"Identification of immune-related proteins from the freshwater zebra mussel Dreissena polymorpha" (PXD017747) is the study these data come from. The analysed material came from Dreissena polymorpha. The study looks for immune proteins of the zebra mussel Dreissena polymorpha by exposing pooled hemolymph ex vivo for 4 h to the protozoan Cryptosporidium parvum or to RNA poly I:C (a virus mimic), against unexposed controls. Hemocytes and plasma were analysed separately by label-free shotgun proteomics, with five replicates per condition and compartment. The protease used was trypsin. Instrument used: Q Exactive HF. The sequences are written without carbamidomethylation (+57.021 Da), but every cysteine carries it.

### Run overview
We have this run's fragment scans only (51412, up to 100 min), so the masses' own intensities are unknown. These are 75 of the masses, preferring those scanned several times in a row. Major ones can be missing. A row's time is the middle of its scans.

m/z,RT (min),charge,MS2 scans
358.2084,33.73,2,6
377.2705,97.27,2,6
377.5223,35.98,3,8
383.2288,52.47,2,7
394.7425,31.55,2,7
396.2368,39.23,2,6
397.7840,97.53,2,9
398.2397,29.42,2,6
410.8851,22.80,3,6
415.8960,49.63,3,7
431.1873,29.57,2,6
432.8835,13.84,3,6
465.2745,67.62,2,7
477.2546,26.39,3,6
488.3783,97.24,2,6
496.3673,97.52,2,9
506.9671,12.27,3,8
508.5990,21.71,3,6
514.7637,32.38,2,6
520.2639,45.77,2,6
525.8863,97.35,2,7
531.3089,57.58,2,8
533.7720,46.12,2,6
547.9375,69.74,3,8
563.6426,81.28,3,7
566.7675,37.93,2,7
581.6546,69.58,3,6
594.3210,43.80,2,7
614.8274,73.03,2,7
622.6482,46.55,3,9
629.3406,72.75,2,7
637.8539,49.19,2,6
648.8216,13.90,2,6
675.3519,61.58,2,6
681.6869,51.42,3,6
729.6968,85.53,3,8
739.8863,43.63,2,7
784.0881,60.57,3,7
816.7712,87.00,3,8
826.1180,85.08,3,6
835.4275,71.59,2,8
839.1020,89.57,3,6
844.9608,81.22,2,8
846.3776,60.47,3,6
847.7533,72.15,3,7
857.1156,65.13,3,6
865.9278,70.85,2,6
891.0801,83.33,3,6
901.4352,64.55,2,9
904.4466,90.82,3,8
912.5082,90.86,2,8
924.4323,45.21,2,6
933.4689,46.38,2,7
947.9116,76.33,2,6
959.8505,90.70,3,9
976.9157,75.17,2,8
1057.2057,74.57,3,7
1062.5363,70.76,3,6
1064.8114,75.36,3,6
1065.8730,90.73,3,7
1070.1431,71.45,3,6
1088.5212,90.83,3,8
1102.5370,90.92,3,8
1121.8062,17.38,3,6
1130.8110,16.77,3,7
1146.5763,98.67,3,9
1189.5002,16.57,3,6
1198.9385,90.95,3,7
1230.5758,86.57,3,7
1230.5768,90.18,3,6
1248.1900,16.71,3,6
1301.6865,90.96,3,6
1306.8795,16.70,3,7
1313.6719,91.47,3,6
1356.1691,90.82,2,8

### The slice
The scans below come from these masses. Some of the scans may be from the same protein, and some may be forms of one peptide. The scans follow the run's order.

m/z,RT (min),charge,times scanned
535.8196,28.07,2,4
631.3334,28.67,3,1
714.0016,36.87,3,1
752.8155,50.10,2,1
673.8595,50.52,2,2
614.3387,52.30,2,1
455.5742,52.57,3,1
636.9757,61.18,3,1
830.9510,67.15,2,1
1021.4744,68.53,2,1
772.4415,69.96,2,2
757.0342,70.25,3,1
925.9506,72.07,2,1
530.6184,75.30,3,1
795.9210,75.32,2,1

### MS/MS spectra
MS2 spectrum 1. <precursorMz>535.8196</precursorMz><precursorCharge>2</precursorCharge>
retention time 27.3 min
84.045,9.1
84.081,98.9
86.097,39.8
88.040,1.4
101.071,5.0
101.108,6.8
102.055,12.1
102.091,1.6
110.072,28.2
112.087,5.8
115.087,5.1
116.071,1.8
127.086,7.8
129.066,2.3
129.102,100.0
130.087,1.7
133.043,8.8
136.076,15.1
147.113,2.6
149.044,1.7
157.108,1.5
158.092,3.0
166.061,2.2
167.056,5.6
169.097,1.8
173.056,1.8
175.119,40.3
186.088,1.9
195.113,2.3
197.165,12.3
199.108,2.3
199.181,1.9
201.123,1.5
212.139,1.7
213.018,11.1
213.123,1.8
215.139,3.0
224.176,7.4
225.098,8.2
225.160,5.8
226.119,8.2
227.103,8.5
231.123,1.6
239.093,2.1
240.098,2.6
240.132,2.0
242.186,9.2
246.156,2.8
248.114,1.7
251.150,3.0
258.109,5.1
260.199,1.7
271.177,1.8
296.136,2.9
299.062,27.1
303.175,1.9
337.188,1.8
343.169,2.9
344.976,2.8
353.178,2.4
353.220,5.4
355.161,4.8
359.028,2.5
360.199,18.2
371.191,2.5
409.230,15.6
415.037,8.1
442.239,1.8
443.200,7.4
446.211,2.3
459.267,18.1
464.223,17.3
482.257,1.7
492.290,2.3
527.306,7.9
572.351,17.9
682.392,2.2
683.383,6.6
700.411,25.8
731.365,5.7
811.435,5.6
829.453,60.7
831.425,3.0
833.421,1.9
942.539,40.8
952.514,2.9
Proposed peptides:
* KLEQLVGQR 0.99
Annotated peaks: 84.081 is imm. K-NH3; 829.453 is y7; 942.539 is y8; 175.119 is y1; 86.097 is imm. L/I; 700.411 is y6; 360.199 is y3; 459.267 is y4; 572.351 is y5; 102.055 is imm. E; 242.186 is b2; 84.045 is imm. E-H2O; 527.306 is precursor-NH3++; 224.176 is b2-H2O; 101.108 is a1; 683.383 is y6-NH3; 225.160 is b2-NH3; 112.087 is imm. R-NH3; 811.435 is y7-H2O; 353.220 is b3-H2O; 101.071 is imm. Q; 158.092 is y1-NH3; 343.169 is y3-NH3; 371.191 is int(LEQ); 303.175 is y2; 442.239 is y4-NH3; 482.257 is b4-NH3; 157.108 is y1-H2O

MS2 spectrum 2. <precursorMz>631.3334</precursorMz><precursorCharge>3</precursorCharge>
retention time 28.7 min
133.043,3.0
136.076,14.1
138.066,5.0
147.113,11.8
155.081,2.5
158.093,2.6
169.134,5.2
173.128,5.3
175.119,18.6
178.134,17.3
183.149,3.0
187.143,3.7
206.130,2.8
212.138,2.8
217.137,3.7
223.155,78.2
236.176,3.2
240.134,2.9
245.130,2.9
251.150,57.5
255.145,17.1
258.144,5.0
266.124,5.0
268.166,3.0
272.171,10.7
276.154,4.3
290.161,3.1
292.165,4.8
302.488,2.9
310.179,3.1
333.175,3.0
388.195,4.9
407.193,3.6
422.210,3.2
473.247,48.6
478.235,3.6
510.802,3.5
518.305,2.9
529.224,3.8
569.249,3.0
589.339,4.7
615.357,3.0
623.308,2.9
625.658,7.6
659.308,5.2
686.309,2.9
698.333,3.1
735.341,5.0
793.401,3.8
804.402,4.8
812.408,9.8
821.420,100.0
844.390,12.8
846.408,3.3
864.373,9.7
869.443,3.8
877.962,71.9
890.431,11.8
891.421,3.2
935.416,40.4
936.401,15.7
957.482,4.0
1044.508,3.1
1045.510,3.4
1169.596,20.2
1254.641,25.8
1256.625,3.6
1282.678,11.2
Proposed peptides:
* HLGSSRPISLGQADSNPR 0.90
Annotated peaks: 821.420 is y16++; 223.155 is a2; 877.962 is y17++; 251.150 is b2; 473.247 is y4; 1254.641 is y12; 175.119 is y1; 255.145 is y2-NH3; 844.390 is y8; 272.171 is y2; 812.408 is y16-H2O++; 625.658 is precursor-NH3+++; 659.308 is y6; 258.144 is int(LGS); 388.195 is int(GSSR); 957.482 is y9; 869.443 is y17-NH3++; 1045.510 is y10 M+1; 1044.508 is y10; 290.161 is b3-H2O; 240.134 is int(LGS-H2O); 158.093 is y1-NH3

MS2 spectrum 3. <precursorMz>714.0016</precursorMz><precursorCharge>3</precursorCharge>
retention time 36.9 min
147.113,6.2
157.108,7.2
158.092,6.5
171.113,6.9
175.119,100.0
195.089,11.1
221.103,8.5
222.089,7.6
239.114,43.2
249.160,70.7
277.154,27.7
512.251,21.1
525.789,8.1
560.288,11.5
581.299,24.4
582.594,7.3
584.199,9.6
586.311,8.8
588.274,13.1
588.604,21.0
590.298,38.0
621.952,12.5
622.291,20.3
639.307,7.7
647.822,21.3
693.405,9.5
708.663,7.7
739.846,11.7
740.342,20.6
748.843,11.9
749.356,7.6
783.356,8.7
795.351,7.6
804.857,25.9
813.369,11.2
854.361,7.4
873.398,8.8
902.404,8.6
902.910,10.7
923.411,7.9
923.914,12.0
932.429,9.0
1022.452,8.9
Proposed peptides:
* YLTHESDDERWETFRR 0.90
Annotated peaks: 175.119 is y1; 249.160 is a2; 239.114 is int(TH); 590.298 is y8++; 277.154 is b2; 804.857 is y12-NH3++; 581.299 is y8-H2O++; 647.822 is y9++; 740.342 is y11-NH3++; 622.291 is y14+++ M+1; 621.952 is y14+++; 923.914 is y14-NH3++; 748.843 is y11++; 739.846 is y11-H2O++; 813.369 is y12++; 932.429 is y14++; 873.398 is y13-NH3++; 221.103 is int(TH-H2O); 525.789 is y7++; 923.411 is y14-H2O++; 639.307 is y9-NH3++; 157.108 is y1-H2O; 158.092 is y1-NH3

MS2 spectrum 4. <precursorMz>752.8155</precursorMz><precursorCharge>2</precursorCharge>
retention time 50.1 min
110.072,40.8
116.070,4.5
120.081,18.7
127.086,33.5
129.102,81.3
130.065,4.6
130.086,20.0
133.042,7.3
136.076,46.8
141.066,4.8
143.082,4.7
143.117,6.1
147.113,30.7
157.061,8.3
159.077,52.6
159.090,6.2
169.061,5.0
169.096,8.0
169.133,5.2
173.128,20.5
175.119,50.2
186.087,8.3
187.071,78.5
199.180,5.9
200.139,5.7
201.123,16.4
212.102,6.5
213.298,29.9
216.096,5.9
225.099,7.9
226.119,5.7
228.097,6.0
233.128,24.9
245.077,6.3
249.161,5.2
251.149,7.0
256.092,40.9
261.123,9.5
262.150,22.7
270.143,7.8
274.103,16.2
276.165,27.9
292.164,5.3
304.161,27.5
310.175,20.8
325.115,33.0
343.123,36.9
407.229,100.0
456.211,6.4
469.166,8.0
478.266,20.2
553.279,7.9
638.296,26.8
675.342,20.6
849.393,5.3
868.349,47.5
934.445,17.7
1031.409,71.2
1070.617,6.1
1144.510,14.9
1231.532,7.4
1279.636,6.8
Proposed peptides:
* DASSLYDDCAPYK 0.99
Annotated peaks: 407.229 is y3; 129.102 is y1-H2O; 187.071 is b2; 1031.409 is y8; 159.077 is a2; 868.349 is y7; 136.076 is imm. Y; 256.092 is b3-H2O; 343.123 is b4-H2O; 147.113 is y1; 638.296 is y5; 233.128 is int(PY-CO); 310.175 is y2; 173.128 is int(SL-CO); 478.266 is y4; 130.086 is y1-NH3; 201.123 is int(SL); 274.103 is b3; 1144.510 is y9; 261.123 is int(PY); 169.096 is int(AP); 1231.532 is y10; 133.042 is imm. C(cam); 456.211 is b5-H2O; 292.164 is y2-H2O; 169.061 is b2-H2O

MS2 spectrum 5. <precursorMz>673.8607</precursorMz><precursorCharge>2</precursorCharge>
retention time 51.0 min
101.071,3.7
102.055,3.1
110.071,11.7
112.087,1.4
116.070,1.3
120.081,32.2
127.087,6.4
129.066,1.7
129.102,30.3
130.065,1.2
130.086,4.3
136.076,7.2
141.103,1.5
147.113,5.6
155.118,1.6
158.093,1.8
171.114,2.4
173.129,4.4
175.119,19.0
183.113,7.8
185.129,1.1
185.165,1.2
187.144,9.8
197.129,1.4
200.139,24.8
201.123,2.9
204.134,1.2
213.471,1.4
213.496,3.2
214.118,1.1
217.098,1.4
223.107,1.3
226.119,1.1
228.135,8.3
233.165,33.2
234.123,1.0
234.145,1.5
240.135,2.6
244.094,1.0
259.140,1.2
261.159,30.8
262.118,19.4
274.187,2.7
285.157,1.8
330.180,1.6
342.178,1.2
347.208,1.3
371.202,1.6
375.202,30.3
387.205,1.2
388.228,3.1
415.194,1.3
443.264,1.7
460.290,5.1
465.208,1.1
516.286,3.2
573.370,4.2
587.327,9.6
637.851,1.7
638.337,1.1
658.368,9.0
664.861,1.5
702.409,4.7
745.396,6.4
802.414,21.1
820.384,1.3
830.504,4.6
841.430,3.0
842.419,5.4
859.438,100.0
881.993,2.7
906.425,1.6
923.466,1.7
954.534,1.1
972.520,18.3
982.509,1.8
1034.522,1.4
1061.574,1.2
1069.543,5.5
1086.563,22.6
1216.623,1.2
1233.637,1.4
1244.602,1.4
Proposed peptides:
* IFNIGGSAAQNVR 0.99
Annotated peaks: 859.438 is y9; 233.165 is a2; 120.081 is imm. F; 261.159 is b2; 375.202 is b3; 200.139 is int(NI-CO); 1086.563 is y11; 802.414 is y8; 262.118 is int(FN); 175.119 is y1; 972.520 is y10; 587.327 is y5; 658.368 is y6; 228.135 is int(NI); 745.396 is y7; 1069.543 is y11-NH3; 842.419 is y9-NH3; 101.071 is imm. Q; 516.286 is y4; 388.228 is y3; 841.430 is y9-H2O; 274.187 is y2; 171.114 is int(IG); 285.157 is int(NIG); 158.093 is y1-NH3; 371.202 is y3-NH3; 664.861 is precursor-H2O++; 1233.637 is y12; 112.087 is imm. R-NH3; 347.208 is a3; 342.178 is int(QNV); 214.118 is int(NV); 234.123 is int(FN-CO)

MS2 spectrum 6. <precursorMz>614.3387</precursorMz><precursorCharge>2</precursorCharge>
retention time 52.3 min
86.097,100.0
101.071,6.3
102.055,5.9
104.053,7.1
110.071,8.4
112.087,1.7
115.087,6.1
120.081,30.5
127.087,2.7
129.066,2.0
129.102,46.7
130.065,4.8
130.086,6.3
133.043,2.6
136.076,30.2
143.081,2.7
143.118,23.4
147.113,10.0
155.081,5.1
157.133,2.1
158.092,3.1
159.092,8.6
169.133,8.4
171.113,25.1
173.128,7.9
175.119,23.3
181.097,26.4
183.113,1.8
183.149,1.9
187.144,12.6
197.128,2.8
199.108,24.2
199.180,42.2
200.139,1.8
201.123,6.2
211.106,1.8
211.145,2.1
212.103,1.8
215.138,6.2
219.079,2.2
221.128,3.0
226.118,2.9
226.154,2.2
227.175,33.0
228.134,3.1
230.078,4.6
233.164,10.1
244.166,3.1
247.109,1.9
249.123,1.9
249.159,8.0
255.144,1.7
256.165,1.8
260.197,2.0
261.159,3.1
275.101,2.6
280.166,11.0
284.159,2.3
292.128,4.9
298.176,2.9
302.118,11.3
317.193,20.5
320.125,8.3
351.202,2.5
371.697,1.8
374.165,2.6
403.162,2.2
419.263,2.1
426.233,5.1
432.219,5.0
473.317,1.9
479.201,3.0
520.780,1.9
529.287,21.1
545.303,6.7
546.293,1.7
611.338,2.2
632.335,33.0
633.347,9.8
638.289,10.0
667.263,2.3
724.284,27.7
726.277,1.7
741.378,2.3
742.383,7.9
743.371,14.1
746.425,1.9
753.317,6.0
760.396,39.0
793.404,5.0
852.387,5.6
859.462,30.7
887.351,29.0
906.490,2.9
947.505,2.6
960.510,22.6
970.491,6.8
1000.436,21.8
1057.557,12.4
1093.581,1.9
Proposed peptides:
* GLPTVQSIDAAR 0.99
Annotated peaks: 86.097 is imm. L/I; 760.396 is y7; 632.335 is y6; 859.462 is y8; 171.113 is b2; 143.118 is a2; 175.119 is y1; 960.510 is y9; 529.287 is y10++; 317.193 is y3; 743.371 is y7-NH3; 1057.557 is y10; 280.166 is int(PTV-H2O); 742.383 is y7-H2O; 545.303 is y5; 101.071 is imm. Q; 426.233 is int(PTVQ); 432.219 is y4; 158.092 is y1-NH3; 298.176 is int(PTV); 351.202 is b4-H2O; 371.697 is y7-H2O++; 112.087 is imm. R-NH3

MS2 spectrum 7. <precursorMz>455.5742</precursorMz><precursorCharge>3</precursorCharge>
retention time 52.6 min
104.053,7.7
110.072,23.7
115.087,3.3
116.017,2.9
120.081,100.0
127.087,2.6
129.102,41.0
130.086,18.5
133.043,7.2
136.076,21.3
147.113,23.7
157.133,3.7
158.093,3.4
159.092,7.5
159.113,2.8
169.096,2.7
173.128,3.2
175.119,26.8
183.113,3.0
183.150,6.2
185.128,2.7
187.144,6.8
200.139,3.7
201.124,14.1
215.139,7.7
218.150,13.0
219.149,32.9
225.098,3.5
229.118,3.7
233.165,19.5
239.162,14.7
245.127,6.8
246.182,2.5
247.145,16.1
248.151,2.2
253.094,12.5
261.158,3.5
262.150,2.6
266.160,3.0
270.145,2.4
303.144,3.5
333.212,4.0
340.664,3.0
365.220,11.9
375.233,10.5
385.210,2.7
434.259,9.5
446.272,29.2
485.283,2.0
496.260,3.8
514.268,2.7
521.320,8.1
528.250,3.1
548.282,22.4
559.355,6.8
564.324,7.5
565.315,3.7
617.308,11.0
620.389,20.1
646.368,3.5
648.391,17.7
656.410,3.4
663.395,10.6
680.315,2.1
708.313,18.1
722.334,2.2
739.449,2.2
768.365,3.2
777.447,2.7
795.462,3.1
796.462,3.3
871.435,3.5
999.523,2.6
Proposed peptides:
* LDHKFDLMFAK 0.99
Annotated peaks: 120.081 is imm. F; 129.102 is y1-H2O; 110.072 is imm. H; 147.113 is y1; 130.086 is y1-NH3; 201.124 is a2; 218.150 is y2; 365.220 is y3; 617.308 is y10-H2O++; 104.053 is imm. M; 496.260 is y4; 229.118 is b2; 200.139 is y2-H2O; 871.435 is y7; 183.113 is y3++; 999.523 is y8

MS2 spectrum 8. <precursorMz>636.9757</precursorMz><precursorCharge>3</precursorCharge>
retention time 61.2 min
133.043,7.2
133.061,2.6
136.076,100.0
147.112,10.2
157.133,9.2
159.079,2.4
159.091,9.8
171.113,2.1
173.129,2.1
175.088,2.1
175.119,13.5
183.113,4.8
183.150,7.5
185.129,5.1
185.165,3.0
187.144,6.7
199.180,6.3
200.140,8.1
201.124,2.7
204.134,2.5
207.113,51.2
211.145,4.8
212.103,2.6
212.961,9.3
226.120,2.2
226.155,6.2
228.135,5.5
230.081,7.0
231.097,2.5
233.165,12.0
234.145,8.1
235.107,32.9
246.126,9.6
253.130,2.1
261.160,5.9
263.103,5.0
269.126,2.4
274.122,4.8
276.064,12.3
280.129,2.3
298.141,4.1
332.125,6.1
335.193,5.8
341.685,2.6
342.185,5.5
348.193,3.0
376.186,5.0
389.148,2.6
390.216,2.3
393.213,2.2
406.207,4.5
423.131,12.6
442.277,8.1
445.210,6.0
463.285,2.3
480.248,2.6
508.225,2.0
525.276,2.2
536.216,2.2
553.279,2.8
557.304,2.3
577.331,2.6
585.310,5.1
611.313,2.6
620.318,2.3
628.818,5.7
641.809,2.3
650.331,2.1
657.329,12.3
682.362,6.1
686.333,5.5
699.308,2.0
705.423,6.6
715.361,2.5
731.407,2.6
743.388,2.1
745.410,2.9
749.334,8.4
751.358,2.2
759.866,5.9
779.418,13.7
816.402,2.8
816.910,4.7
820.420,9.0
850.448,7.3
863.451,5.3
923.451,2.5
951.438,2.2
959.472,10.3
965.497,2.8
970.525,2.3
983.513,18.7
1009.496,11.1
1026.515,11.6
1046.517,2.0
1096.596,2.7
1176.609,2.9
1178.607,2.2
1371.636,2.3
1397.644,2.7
Proposed peptides: unknown

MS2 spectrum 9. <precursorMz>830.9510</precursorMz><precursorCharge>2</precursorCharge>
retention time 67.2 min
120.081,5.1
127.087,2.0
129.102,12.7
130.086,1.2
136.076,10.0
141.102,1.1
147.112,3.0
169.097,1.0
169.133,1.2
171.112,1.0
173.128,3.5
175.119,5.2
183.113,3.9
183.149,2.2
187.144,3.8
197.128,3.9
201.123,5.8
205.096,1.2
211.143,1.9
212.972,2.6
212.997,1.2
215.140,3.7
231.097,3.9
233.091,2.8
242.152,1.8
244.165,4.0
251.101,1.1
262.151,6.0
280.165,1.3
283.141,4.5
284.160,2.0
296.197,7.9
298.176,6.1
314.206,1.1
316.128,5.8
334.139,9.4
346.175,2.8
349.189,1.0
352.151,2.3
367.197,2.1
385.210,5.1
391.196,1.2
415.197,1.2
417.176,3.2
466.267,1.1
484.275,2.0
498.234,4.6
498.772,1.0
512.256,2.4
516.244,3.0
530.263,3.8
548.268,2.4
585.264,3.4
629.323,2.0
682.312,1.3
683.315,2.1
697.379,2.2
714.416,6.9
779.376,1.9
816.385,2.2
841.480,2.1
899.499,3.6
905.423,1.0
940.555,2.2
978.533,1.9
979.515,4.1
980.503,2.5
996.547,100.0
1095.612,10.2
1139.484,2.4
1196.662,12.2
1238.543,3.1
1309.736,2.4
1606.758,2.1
Proposed peptides:
* YSTLTVPGQPLLESR 0.99
Annotated peaks: 996.547 is y9; 1196.662 is y11; 1095.612 is y10; 136.076 is imm. Y; 334.139 is b3-H2O; 296.197 is int(LTV-H2O); 714.416 is y6; 298.176 is int(TVP); 262.151 is y2; 201.123 is int(TV); 175.119 is y1; 283.141 is int(PGQ); 979.515 is y9-NH3; 197.128 is int(VP); 183.113 is int(TV-H2O); 187.144 is int(TL-CO); 215.140 is int(TL); 899.499 is y8; 173.128 is int(TV-CO); 233.091 is b2-H2O; 1309.736 is y12; 548.268 is b5-H2O; 352.151 is b3; 697.379 is y6-NH3; 183.149 is int(PL-CO); 211.143 is int(PL); 978.533 is y9-H2O; 280.165 is int(TVP-H2O); 169.133 is int(VP-CO); 391.196 is y3; 314.206 is int(LTV); 251.101 is b2; 498.772 is y9++

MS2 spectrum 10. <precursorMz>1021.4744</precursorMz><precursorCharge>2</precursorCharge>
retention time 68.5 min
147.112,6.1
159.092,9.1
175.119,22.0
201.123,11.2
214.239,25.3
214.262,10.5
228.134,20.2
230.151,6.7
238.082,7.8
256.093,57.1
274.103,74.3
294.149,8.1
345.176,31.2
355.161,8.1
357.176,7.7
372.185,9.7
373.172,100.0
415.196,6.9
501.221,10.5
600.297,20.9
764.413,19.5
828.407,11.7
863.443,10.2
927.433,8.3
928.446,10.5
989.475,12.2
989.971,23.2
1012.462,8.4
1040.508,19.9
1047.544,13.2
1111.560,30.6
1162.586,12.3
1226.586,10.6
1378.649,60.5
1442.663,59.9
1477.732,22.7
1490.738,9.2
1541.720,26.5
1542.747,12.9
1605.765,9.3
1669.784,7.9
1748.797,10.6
Proposed peptides:
* [+42.0106]-SSGVQVSEDAINTFRDM[+15.9949]K 0.99
Annotated peaks: 373.172 is b4; 274.103 is b3; 1378.649 is y12-CH4SO; 1442.663 is y12; 256.093 is b3-H2O; 345.176 is a4; 1111.560 is y9; 1541.720 is y13; 989.971 is precursor-CH4SO++ M+1; 1477.732 is y13-CH4SO; 600.297 is b6; 228.134 is int(VQ); 1040.508 is y8; 1162.586 is y10-CH4SO; 989.475 is precursor-CH4SO++; 1748.797 is b16; 1226.586 is y10; 501.221 is b5; 372.185 is int(SGVQ); 1012.462 is precursor-H2O++; 927.433 is y7; 294.149 is y2; 355.161 is b4-H2O; 1669.784 is y14; 230.151 is y2-CH4SO; 147.112 is y1

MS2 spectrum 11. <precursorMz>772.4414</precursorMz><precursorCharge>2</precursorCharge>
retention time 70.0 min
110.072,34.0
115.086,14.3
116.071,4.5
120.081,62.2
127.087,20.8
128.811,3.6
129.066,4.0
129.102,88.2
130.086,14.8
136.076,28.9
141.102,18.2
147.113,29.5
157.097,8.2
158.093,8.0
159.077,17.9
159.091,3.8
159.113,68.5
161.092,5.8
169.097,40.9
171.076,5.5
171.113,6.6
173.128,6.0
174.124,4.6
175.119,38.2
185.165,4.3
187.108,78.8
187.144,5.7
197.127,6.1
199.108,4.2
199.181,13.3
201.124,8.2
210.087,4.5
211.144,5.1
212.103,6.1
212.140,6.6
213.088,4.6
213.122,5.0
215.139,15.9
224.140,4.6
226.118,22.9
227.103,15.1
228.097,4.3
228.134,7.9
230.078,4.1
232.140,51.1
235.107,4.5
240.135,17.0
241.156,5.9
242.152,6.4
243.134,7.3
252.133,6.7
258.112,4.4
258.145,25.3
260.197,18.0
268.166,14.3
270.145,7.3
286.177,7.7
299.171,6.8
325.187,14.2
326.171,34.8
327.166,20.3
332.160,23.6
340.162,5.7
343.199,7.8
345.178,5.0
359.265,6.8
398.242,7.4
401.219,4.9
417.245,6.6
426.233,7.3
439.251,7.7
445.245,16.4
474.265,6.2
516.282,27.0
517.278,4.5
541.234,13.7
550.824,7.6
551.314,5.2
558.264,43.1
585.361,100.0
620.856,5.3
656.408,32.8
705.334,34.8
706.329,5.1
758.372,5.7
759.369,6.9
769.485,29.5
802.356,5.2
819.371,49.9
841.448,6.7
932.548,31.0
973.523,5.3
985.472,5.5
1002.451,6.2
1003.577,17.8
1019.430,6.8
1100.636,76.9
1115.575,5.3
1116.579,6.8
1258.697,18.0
Proposed peptides:
* SVVGTPAYLAPEVLK 0.99
Annotated peaks: 585.361 is y5; 129.102 is y1-H2O; 187.108 is b2; 1100.636 is y10; 159.113 is a2; 169.097 is b2-H2O; 326.171 is int(PEV); 656.408 is y6; 932.548 is y8; 147.113 is y1; 769.485 is y7; 136.076 is imm. Y; 516.282 is int(PAYLA); 258.145 is int(VGT); 332.160 is int(PAY); 327.166 is int(GTPA); 260.197 is y2; 1258.697 is y12; 1003.577 is y9; 240.135 is int(VGT-H2O); 445.245 is int(PAYL); 130.086 is y1-NH3; 268.166 is b3-H2O; 325.187 is b4-H2O; 343.199 is b4; 286.177 is b3; 550.824 is y10++; 426.233 is b5-H2O; 270.145 is int(TPA); 359.265 is y3; 252.133 is int(TPA-H2O); 620.856 is y12-H2O++

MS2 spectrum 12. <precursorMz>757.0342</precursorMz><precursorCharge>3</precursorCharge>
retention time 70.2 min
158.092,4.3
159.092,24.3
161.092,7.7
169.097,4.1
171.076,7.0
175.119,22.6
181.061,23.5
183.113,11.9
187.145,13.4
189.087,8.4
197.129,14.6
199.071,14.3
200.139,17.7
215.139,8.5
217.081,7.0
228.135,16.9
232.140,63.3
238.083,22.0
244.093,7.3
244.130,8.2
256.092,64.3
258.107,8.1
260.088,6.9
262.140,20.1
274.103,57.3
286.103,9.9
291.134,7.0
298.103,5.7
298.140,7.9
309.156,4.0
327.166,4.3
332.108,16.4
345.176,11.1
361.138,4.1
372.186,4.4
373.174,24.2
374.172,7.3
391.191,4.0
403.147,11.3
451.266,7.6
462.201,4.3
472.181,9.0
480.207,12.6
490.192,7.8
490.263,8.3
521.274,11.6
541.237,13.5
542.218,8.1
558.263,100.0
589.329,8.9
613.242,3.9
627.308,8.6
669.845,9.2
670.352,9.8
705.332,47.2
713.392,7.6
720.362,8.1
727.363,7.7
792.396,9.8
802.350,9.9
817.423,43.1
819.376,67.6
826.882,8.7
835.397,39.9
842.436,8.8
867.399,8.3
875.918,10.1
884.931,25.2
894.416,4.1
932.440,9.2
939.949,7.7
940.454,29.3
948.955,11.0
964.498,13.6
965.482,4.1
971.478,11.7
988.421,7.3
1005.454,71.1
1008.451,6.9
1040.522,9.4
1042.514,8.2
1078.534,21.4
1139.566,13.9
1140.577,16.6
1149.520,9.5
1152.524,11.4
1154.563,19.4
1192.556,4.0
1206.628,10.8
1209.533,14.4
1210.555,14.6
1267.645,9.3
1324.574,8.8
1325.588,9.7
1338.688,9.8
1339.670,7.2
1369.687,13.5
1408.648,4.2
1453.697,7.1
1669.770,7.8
Against scan 10, the neutral mass is about 227.15 Da heavier. Recurring here: scan 10's b3 and b4. Moved by the same mass: that scan's y7 to 1154.563 (y9 here), y8 to 1267.645 (y10 here), y9 to 1338.688 (y11 here).
Proposed peptides:
* [+42.0106]-SSGVQVSEDAINTFRDMKDK 0.99
Annotated peaks: 256.092 is b3-H2O; 274.103 is b3; 835.397 is y14++; 940.454 is y16-NH3++; 884.931 is y15++; 373.174 is b4; 262.140 is y2; 1154.563 is y9; 332.108 is int(SED); 199.071 is b2-H2O; 521.274 is y4; 403.147 is int(SEDA); 345.176 is a4; 948.955 is y16++; 875.918 is y15-H2O++; 670.352 is y11++ M+1; 792.396 is y6; 1338.688 is y11; 1040.522 is y8; 1267.645 is y10; 669.845 is y11++; 826.882 is y14-NH3++; 189.087 is a2; 244.130 is y2-H2O; 1669.770 is y14; 939.949 is y16-H2O++; 727.363 is y12++; 1453.697 is y12; 217.081 is b2; 372.186 is int(SGVQ)
Looks chimeric with: TSDGFWNFPNDGR (2+), giving 175.119 is y1; 232.140 is y2; 361.138 is b4; 558.263 is y5; 705.332 is y6; 819.376 is y7; 1005.454 is y8; 1152.524 is y9; 1324.574 is y11

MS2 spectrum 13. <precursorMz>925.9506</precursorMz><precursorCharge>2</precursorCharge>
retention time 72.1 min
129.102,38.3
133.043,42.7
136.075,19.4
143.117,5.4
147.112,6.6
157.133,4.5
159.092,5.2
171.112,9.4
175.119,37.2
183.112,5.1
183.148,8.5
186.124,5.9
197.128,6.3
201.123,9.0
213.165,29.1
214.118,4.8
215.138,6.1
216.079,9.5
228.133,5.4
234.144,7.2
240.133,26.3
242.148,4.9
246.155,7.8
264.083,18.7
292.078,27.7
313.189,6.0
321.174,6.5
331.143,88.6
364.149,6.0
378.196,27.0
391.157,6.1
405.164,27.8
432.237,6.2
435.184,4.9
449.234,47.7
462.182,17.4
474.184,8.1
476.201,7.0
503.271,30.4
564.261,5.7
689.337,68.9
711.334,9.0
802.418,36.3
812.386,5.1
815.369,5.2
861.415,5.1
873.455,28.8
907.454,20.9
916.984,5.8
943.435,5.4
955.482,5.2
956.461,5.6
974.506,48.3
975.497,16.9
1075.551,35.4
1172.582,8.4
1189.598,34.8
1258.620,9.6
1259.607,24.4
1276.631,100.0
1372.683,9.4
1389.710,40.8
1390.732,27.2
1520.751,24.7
Proposed peptides:
* AVCMLSNTTAIGEAWAR 0.99
Annotated peaks: 1276.631 is y12; 331.143 is b3; 689.337 is y6; 974.506 is y9; 133.043 is imm. C(cam); 1389.710 is y13; 175.119 is y1; 802.418 is y7; 1075.551 is y10; 1189.598 is y11; 503.271 is y4; 873.455 is y8; 405.164 is int(CML); 292.078 is int(CM); 1520.751 is y14; 1259.607 is y12-NH3; 264.083 is int(CM-CO); 462.182 is b4; 1258.620 is y12-H2O; 1372.683 is y13-NH3; 171.112 is b2; 201.123 is int(LS); 1172.582 is y11-NH3; 246.155 is y2; 432.237 is y3; 143.117 is a2; 159.092 is imm. W; 183.112 is int(LS-H2O); 242.148 is int(AIG)

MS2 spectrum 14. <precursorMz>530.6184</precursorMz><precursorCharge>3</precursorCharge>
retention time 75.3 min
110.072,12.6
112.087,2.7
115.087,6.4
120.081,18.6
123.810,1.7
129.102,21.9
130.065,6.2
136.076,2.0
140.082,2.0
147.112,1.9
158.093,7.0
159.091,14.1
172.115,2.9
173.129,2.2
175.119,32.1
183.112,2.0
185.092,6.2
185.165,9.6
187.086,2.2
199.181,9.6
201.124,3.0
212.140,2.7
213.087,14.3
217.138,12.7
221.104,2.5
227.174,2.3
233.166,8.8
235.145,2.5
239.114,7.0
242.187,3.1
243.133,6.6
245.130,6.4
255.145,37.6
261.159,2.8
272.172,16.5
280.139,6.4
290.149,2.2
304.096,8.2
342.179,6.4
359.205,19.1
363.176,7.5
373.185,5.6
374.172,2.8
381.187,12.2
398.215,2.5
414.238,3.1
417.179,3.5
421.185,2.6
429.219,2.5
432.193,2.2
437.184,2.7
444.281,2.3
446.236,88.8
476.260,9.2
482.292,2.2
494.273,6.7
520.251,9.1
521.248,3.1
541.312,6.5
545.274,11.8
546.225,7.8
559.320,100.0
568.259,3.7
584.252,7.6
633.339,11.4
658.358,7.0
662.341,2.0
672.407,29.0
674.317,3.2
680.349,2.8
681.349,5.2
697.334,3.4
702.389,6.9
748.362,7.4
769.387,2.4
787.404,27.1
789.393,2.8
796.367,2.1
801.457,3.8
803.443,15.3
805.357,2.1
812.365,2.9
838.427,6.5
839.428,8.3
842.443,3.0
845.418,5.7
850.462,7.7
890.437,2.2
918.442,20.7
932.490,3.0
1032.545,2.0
Proposed peptides:
* LKGDMLEMILSSPR 0.98
Annotated peaks: 559.320 is y5; 446.236 is y4; 255.145 is y2-NH3; 175.119 is y1; 672.407 is y6; 787.404 is b7; 918.442 is b8; 359.205 is y3; 272.172 is y2; 803.443 is y7; 217.138 is int(ML-CO); 545.274 is b5; 199.181 is int(IL-CO); 304.096 is int(GDM); 658.358 is b6; 158.093 is y1-NH3; 243.133 is int(LE); 541.312 is y5-H2O; 245.130 is int(ML); 342.179 is y3-NH3; 185.092 is int(SP); 417.179 is int(GDML); 242.187 is b2; 414.238 is b4; 932.490 is y8; 201.124 is int(LS); 374.172 is int(MLE); 112.087 is imm. R-NH3; 769.387 is b7-H2O; 227.174 is int(IL); 173.129 is int(LS-CO); 432.193 is int(KGDM); 183.112 is int(LS-H2O)

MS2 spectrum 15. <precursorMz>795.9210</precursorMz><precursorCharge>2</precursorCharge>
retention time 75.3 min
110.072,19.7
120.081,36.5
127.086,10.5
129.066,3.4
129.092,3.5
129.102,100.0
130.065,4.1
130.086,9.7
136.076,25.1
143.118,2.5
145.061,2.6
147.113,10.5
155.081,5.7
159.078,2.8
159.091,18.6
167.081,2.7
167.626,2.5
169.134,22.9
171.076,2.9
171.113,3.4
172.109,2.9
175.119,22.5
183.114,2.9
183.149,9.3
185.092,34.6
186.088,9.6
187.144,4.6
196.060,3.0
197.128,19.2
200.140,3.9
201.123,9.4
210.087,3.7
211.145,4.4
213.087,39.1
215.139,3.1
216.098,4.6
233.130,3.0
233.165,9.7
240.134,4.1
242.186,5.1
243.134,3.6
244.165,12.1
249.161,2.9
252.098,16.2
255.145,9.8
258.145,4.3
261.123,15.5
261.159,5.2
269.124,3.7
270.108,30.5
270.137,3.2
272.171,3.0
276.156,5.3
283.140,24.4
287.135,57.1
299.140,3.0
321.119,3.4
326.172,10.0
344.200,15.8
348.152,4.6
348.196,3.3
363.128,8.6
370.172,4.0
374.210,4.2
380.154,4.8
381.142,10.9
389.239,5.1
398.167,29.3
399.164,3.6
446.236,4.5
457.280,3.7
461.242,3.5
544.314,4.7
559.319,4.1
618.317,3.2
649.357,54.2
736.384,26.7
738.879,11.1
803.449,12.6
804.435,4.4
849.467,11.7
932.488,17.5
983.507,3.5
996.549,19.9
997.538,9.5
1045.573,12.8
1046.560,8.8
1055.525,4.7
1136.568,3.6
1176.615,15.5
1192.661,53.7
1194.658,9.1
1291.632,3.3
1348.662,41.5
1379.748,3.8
Proposed peptides:
* LKGDMLEMILSSPR as its M+1 isotope 0.90
Annotated peaks: 1348.662 is y12; 175.119 is y1; 932.488 is y8; 1176.615 is y10; 1045.573 is y9; 803.449 is y7; 738.879 is y13++; 255.145 is y2-NH3; 242.186 is b2; 446.236 is y4; 559.319 is y5; 1291.632 is y11; 272.171 is y2

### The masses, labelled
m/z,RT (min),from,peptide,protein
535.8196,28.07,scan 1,KLEQLVGQR,protein kinase C (A0A9D4L9S1)
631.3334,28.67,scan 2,HLGSSRPISLGQADSNPR,protein kinase C (A0A9D4L9S1)
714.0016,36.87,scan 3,YLTHESDDERWETFRR,protein kinase C (A0A9D4L9S1)
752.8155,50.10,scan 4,DASSLYDDCAPYK,Cell cycle control protein 50A (A0A9D4RKD8)
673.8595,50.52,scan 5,IFNIGGSAAQNVR,Translocon-associated protein subunit beta (A0A9D4KIL4)
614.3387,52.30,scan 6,GLPTVQSIDAAR,Plasminogen receptor (KT) (A0A9D4BJN7)
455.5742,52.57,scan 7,LDHKFDLMFAK,Tubulin alpha chain (A0A9D4HCW2)
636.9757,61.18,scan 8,unlabelled,-
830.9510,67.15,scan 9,YSTLTVPGQPLLESR,protein kinase C (A0A9D4L9S1)
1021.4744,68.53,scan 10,[+42.0106]-SSGVQVSEDAINTFRDM[+15.9949]K,ADF-H domain-containing protein (A0A9D4CIT1)
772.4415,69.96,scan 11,SVVGTPAYLAPEVLK,protein kinase C (A0A9D4L9S1)
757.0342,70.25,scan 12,[+42.0106]-SSGVQVSEDAINTFRDMKDK,ADF-H domain-containing protein (A0A9D4CIT1)
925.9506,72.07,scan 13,AVCMLSNTTAIGEAWAR,Tubulin alpha chain (A0A9D4HCW2)
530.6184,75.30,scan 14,LKGDMLEMILSSPR,protein kinase C (A0A9D4L9S1)
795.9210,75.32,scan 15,LKGDMLEMILSSPR as its M+1 isotope,protein kinase C (A0A9D4L9S1)

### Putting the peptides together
- Scans 1, 2, 3, 9, 11, 14 and 15: 6 peptides of protein kinase C (DPMN_096446, A0A9D4L9S1). These scans cover residues 112-129, 136-150, 557-570, 637-651 and 745-769 of its 806 residues.
- Scans 7 and 13: 2 peptides of Tubulin alpha chain (DPMN_057971, A0A9D4HCW2). These scans cover residues 375-402 of its 453 residues.
- Scans 10 and 12: 2 peptides of ADF-H domain-containing protein (DPMN_051335, A0A9D4CIT1). These scans cover residues 2-21 of its 144 residues.